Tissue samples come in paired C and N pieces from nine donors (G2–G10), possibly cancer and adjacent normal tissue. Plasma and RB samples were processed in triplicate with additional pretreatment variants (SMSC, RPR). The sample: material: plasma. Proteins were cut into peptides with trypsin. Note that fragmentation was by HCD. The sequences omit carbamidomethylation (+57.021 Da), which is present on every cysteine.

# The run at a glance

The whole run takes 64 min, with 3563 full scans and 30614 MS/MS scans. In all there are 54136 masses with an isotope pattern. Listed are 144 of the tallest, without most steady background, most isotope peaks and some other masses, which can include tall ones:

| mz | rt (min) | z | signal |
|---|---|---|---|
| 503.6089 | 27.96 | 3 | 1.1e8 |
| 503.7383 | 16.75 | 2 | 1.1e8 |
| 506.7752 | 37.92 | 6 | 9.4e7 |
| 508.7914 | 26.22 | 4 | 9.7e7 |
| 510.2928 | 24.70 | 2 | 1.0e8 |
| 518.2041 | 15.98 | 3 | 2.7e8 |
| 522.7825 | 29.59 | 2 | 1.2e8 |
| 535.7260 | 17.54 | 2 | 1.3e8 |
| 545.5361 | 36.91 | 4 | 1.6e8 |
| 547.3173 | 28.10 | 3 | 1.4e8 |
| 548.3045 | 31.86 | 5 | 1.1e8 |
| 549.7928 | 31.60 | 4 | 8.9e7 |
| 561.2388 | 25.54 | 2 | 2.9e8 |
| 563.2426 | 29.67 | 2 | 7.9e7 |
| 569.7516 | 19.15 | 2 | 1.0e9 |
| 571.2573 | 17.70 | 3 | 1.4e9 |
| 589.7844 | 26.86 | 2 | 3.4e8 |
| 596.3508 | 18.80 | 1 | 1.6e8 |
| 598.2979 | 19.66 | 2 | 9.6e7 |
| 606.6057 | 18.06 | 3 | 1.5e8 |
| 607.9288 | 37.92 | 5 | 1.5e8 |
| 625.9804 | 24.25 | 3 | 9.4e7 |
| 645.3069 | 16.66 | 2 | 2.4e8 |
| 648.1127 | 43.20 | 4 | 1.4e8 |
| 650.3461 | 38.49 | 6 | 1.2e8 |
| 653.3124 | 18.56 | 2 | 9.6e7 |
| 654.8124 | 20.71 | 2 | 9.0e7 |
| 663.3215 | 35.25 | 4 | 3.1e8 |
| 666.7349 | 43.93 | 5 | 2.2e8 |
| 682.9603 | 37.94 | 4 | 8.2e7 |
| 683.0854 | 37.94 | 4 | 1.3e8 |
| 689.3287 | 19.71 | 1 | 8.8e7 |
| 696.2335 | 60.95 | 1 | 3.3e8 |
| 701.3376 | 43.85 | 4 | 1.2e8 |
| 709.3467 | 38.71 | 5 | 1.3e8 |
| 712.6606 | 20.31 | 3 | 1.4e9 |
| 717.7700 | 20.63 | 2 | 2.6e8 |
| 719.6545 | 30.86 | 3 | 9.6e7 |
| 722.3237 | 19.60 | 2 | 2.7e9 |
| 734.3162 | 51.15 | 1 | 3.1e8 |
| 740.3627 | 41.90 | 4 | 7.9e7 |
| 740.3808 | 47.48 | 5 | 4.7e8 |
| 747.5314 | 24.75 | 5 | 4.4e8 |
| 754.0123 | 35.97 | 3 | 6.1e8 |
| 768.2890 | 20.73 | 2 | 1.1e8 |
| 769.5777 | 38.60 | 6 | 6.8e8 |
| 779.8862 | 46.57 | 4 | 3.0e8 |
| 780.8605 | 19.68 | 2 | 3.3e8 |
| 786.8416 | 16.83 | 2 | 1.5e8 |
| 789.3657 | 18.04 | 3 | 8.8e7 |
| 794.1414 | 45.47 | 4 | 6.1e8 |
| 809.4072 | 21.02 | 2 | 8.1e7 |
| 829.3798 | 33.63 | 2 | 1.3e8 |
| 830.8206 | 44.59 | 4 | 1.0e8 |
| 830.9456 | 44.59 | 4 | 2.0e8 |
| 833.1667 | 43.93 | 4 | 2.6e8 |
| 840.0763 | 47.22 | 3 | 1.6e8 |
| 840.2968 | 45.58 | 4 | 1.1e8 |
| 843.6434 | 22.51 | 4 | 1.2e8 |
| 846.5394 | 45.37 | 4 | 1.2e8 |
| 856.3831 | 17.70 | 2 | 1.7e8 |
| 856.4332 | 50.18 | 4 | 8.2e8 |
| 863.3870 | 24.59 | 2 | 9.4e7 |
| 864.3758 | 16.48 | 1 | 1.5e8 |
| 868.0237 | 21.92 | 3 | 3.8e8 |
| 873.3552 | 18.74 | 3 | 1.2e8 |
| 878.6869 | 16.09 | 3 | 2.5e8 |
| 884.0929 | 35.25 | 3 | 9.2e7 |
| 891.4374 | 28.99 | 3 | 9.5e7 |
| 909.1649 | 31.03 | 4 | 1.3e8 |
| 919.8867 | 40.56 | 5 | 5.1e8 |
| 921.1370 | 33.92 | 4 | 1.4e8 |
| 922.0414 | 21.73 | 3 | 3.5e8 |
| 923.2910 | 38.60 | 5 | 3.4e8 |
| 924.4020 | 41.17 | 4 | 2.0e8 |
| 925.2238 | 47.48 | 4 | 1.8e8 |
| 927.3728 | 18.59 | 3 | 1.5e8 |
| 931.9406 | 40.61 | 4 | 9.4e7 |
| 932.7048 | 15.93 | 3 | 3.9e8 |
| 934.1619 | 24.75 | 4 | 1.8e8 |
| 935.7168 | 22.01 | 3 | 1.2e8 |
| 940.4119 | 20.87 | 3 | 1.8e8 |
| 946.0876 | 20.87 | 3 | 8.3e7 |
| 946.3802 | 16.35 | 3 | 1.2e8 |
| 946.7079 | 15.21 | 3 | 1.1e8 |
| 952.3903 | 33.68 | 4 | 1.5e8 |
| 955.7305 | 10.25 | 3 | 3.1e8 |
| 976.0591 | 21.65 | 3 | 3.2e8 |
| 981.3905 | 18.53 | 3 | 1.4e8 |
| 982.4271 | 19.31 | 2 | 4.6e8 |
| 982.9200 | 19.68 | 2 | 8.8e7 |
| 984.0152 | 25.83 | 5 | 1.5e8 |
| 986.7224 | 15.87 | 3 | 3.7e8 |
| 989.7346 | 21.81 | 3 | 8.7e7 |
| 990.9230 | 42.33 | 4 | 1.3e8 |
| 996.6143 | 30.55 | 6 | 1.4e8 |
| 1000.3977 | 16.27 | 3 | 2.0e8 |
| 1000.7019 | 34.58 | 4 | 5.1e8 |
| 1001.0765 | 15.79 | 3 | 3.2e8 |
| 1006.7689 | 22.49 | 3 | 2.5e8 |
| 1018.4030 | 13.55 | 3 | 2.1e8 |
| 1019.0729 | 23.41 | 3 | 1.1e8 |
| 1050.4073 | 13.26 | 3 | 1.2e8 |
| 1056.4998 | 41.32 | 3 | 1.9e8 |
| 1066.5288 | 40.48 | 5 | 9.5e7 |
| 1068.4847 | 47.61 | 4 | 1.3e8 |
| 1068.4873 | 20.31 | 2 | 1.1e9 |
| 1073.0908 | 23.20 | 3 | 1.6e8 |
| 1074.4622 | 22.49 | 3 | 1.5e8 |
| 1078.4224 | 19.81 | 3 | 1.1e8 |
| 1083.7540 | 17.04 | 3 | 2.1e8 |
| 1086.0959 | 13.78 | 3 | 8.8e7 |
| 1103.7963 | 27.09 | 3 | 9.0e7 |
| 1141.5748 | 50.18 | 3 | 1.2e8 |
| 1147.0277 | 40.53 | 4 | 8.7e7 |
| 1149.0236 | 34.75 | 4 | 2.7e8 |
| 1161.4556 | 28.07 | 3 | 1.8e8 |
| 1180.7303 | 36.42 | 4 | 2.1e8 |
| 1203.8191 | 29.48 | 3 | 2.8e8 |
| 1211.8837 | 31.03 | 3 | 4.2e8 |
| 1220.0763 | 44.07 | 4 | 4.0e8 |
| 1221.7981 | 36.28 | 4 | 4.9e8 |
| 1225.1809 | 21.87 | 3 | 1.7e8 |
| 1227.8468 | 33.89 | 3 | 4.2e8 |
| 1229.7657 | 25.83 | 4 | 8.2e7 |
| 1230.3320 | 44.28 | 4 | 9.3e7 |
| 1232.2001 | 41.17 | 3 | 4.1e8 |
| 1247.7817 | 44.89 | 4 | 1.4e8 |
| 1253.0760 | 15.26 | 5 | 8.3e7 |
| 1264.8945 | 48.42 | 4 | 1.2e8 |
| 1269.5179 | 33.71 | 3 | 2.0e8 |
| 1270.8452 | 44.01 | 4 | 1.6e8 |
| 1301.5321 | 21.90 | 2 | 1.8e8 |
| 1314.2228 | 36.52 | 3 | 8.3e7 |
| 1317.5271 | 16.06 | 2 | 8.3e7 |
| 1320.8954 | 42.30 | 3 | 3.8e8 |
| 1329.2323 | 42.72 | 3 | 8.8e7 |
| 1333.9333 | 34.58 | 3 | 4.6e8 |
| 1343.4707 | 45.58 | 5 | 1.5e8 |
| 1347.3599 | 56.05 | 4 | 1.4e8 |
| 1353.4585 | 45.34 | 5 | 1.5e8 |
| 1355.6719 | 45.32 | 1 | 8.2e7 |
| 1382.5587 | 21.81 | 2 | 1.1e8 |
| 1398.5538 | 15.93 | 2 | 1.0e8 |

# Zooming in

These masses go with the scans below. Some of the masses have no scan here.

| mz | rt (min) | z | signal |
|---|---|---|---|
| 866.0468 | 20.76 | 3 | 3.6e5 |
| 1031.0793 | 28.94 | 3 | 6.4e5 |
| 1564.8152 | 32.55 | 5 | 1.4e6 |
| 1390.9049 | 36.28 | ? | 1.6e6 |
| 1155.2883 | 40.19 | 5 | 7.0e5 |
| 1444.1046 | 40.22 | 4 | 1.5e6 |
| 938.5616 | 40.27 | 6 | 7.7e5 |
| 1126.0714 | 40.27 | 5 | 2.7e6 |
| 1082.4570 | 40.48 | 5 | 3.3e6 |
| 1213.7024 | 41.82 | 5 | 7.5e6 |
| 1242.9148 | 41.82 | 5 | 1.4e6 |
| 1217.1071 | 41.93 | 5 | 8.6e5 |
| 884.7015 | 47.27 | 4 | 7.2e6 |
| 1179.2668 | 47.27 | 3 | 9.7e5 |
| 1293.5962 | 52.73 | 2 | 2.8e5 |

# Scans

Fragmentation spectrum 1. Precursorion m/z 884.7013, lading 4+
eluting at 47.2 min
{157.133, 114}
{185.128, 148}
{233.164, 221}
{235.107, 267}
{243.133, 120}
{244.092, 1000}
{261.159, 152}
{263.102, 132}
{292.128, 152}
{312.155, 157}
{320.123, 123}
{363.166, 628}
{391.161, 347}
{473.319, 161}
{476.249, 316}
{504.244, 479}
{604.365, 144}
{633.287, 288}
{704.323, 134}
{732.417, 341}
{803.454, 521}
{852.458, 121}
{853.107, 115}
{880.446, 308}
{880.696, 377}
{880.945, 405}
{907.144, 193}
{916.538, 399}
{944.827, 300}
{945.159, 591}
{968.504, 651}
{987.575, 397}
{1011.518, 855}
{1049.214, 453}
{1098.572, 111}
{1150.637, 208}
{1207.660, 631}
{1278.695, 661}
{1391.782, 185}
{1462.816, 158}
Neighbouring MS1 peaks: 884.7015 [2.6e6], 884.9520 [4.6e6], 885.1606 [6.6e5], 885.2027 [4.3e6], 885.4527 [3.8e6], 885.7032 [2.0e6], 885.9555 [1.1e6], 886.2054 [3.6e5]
Top hit: AGDFLEANYMNLQRSYTVAIAGYALAQMGRLK, almost certain
What each peak is:
{157.133, 114} <int(AI-CO)>
{185.128, 148} <int(AI)>
{233.164, 221} <int(FL-CO)>
{235.107, 267} <int(YA)>
{243.133, 120} <int(LE)>
{244.092, 1000} <b3+>
{261.159, 152} <int(FL)>
{263.102, 132} <int(DF)>
{292.128, 152} <int(AGY)>
{312.155, 157} <n/a>
{320.123, 123} <int(GDF)>
{363.166, 628} <a4+>
{391.161, 347} <b4+>
{473.319, 161} <y4+>
{476.249, 316} <a5+>
{504.244, 479} <b5+>
{604.365, 144} <n/a>
{633.287, 288} <b6+>
{704.323, 134} <b7+>
{732.417, 341} <y6+>
{803.454, 521} <y7+>
{852.458, 121} <y23+++>
{853.107, 115} <n/a>
{880.446, 308} <precursor-NH3++++>
{880.696, 377} <precursor-NH3++++ M+1>
{880.945, 405} <precursor-NH3++++ M+2>
{907.144, 193} <n/a>
{916.538, 399} <y8+>
{944.827, 300} <y25+++>
{945.159, 591} <y25+++ M+1>
{968.504, 651} <y26+++>
{987.575, 397} <y9+>
{1011.518, 855} <y27+++>
{1049.214, 453} <y28+++>
{1098.572, 111} <n/a>
{1150.637, 208} <y10+>
{1207.660, 631} <y11+>
{1278.695, 661} <y12+>
{1391.782, 185} <y13+>
{1462.816, 158} <y14+>

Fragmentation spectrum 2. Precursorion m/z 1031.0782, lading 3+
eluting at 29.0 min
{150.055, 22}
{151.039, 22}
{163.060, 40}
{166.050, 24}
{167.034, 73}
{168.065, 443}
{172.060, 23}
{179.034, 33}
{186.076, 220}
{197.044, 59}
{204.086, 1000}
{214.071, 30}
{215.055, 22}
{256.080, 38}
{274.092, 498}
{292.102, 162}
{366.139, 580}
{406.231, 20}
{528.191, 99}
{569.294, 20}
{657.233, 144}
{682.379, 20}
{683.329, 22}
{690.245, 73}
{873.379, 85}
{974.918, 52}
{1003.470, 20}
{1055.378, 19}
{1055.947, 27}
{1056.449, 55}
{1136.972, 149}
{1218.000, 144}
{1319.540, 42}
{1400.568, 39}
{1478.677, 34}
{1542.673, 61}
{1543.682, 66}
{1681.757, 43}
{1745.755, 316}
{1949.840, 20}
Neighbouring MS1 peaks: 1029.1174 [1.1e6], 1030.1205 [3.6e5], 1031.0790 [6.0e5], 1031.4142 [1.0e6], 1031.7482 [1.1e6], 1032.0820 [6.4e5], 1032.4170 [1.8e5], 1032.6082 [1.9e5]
Top hit: YDFN[Glycan:HexNAc3Hex4NeuAc1]SSM[Oxidation]LYSTAK, highly likely
What each peak is:
{150.055, 22} <n/a>
{151.039, 22} <n/a>
{163.060, 40} <n/a>
{166.050, 24} <n/a>
{167.034, 73} <n/a>
{168.065, 443} <ox HexNAc-2H2O>
{172.060, 23} <n/a>
{179.034, 33} <n/a>
{186.076, 220} <ox HexNAc-H2O>
{197.044, 59} <n/a>
{204.086, 1000} <ox HexNAc>
{214.071, 30} <n/a>
{215.055, 22} <n/a>
{256.080, 38} <n/a>
{274.092, 498} <ox NeuAc-H2O>
{292.102, 162} <ox NeuAc>
{366.139, 580} <ox HexHexNAc>
{406.231, 20} <y4+>
{528.191, 99} <ox Hex2HexNAc>
{569.294, 20} <y5+>
{657.233, 144} <ox HexHexNAcNeuAc>
{682.379, 20} <y6+>
{683.329, 22} <n/a>
{690.245, 73} <n/a>
{873.379, 85} <Y1++>
{974.918, 52} <Y2++>
{1003.470, 20} <y9+>
{1055.378, 19} <n/a>
{1055.947, 27} <Y3++>
{1056.449, 55} <Y3++ M+1>
{1136.972, 149} <Y4++>
{1218.000, 144} <Y5++>
{1319.540, 42} <n/a>
{1400.568, 39} <n/a>
{1478.677, 34} <n/a>
{1542.673, 61} <Y0+>
{1543.682, 66} <Y0+ M+1>
{1681.757, 43} <n/a>
{1745.755, 316} <Y1+>
{1949.840, 20} <n/a>

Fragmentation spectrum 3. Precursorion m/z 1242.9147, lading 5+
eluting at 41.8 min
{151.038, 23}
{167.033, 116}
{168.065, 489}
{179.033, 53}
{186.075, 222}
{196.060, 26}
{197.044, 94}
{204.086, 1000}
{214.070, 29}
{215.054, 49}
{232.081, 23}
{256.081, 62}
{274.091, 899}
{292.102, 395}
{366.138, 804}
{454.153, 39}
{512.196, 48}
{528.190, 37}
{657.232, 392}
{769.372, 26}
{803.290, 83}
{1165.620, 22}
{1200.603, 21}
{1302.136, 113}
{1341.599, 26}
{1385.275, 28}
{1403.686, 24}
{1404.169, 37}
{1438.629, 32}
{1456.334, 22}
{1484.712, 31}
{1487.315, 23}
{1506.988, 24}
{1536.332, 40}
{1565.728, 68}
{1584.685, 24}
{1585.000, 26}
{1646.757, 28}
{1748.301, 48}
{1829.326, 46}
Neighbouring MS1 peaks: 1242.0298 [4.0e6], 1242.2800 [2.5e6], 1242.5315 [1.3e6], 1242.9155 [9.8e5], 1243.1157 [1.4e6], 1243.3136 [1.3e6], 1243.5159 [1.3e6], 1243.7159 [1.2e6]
Top hit: unknown

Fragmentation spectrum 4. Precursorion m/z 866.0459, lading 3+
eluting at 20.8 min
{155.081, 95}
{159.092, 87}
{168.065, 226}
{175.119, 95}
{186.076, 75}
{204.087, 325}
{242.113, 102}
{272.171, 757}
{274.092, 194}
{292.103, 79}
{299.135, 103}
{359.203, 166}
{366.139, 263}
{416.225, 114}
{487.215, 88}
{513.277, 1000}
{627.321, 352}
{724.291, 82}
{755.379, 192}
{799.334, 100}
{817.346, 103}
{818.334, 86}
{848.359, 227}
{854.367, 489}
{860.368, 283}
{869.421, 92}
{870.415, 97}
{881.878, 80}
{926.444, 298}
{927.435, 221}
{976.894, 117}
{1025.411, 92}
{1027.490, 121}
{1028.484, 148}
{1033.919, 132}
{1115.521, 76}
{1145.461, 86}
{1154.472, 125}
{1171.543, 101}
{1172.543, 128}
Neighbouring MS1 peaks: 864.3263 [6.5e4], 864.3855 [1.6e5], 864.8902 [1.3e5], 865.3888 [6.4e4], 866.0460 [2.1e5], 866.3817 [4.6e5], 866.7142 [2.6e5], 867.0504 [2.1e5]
Top hit: none found

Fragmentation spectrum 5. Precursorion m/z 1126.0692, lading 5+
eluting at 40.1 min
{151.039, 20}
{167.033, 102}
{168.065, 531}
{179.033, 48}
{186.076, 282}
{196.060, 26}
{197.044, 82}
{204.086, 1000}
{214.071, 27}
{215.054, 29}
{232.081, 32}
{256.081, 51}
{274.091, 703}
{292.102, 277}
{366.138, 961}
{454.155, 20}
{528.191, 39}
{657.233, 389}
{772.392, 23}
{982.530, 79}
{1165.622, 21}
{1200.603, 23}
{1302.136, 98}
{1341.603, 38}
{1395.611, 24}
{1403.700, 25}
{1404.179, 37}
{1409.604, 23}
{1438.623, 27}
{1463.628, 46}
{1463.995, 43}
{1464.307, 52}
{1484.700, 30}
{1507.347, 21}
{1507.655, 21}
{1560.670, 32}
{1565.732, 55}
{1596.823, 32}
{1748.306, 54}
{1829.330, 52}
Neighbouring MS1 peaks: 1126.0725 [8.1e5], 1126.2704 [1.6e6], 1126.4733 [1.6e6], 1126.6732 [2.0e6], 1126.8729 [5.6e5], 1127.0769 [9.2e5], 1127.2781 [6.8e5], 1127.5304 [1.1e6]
Top hit: unassigned

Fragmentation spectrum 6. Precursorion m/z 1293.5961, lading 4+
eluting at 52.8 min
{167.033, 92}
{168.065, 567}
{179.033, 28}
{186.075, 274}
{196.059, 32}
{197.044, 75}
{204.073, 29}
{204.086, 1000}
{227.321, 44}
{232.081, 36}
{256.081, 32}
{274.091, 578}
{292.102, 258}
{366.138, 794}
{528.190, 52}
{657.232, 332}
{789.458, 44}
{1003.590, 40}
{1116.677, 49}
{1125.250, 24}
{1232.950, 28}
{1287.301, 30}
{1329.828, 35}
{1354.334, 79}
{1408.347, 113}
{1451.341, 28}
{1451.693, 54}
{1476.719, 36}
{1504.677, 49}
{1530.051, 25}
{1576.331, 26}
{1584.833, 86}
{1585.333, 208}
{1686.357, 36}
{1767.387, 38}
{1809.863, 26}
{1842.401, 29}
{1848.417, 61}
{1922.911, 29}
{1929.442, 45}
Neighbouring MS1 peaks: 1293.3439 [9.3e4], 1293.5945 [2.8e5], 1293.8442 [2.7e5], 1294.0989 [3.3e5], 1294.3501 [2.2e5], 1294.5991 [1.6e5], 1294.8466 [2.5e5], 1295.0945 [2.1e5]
Top hit: no reliable match

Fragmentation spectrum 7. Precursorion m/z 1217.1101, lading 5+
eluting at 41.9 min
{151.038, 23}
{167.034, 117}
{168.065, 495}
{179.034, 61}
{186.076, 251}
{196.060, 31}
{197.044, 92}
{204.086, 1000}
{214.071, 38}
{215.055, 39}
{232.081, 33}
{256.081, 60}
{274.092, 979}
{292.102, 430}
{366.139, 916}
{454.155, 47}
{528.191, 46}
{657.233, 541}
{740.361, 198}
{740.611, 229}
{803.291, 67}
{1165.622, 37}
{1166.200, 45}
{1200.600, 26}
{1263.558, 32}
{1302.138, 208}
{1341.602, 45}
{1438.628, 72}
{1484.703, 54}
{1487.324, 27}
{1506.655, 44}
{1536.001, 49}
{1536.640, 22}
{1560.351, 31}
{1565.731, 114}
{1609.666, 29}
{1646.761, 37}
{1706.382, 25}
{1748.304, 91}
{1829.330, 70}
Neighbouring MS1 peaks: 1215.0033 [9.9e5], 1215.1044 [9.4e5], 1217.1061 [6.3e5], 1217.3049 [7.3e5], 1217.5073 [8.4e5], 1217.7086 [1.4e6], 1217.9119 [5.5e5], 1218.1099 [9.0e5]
Top hit: no confident match

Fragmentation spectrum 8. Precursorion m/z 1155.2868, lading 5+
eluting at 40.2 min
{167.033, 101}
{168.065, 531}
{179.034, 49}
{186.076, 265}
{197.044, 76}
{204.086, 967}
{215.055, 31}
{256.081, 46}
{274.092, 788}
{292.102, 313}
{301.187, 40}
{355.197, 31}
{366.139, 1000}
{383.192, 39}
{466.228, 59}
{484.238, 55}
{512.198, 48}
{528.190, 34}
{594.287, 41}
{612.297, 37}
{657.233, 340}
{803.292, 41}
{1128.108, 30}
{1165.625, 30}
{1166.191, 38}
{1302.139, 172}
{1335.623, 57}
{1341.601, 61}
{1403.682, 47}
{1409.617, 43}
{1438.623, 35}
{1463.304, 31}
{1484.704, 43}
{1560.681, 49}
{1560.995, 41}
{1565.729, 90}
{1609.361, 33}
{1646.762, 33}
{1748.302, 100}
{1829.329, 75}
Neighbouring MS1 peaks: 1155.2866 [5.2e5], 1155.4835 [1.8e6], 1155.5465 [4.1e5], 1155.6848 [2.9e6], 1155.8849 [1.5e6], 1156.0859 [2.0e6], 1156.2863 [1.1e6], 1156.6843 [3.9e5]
Top hit: none found

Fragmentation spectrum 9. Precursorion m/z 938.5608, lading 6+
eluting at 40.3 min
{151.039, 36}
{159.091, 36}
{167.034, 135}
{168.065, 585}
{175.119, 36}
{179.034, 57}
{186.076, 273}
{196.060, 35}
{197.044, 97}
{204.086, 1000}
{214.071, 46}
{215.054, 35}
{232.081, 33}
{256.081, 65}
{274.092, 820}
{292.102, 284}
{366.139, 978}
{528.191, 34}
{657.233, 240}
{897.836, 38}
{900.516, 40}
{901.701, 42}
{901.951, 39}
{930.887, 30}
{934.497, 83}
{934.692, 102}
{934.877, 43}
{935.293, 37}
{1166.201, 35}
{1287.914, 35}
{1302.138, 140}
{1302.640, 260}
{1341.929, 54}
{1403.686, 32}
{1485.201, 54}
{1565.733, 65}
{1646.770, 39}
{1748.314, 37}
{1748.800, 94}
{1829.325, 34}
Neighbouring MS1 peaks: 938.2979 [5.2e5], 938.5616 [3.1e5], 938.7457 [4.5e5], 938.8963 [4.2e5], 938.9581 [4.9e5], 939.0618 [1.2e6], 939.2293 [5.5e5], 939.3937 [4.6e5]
Top hit: none found

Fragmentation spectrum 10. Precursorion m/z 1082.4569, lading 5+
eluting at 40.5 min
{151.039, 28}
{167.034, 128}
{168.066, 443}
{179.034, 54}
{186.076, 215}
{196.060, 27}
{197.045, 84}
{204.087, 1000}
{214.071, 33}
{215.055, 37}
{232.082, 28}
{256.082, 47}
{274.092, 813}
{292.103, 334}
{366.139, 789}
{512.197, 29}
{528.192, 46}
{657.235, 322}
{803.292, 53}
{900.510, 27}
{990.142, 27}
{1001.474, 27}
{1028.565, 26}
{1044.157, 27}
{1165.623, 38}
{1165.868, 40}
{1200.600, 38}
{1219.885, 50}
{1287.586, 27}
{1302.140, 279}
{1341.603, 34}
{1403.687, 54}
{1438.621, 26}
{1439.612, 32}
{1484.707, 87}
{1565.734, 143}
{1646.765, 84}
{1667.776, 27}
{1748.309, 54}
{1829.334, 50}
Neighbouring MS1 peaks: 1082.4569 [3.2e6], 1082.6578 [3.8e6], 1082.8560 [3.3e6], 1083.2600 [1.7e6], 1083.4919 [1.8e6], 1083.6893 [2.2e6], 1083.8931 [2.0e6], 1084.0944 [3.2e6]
Top hit: no peptide assigned

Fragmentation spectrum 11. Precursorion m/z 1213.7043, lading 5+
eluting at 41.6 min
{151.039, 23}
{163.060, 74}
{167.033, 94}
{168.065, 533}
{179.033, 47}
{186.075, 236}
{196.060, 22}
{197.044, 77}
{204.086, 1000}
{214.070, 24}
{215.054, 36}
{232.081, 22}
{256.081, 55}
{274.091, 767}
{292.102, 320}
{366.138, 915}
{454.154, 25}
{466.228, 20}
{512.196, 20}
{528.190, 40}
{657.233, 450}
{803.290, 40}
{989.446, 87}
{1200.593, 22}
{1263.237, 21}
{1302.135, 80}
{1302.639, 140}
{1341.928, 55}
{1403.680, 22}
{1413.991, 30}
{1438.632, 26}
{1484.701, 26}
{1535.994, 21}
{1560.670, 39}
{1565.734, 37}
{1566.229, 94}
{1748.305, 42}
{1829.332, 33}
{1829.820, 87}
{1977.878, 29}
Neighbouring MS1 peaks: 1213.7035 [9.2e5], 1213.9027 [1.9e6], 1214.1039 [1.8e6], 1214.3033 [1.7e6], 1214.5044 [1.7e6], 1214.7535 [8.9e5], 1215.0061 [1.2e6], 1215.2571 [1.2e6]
Top hit: no peptide assigned

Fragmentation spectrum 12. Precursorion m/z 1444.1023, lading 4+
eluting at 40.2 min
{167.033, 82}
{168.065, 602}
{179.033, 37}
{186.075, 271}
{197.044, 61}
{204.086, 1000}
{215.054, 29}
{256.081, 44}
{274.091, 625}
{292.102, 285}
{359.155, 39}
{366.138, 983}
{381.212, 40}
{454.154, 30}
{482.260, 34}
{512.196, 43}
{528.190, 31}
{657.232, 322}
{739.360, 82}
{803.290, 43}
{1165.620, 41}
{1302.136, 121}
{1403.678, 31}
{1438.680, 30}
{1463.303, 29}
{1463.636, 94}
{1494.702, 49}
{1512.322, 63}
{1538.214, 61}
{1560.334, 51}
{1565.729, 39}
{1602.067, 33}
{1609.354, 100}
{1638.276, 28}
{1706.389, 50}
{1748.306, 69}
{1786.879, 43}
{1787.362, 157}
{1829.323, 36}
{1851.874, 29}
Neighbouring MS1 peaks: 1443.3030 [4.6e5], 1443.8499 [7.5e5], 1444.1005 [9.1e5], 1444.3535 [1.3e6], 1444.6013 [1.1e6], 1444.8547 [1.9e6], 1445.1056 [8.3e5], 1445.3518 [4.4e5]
Top hit: none found

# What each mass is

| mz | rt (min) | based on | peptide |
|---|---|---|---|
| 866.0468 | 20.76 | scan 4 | unknown |
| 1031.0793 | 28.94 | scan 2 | YDFN[Glycan:HexNAc3Hex4NeuAc1]SSM[Oxidation]LYSTAK |
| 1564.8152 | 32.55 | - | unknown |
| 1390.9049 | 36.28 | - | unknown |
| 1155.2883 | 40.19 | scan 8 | unknown |
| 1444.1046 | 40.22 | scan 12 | unknown |
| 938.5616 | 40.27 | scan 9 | unknown |
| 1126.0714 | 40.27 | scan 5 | unknown |
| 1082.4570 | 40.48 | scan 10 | unknown |
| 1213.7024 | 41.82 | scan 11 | unknown |
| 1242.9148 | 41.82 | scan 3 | unknown |
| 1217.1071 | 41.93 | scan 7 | unknown |
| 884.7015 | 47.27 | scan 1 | AGDFLEANYMNLQRSYTVAIAGYALAQMGRLK |
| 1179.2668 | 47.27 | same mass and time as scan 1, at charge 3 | AGDFLEANYMNLQRSYTVAIAGYALAQMGRLK |
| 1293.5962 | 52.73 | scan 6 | unknown |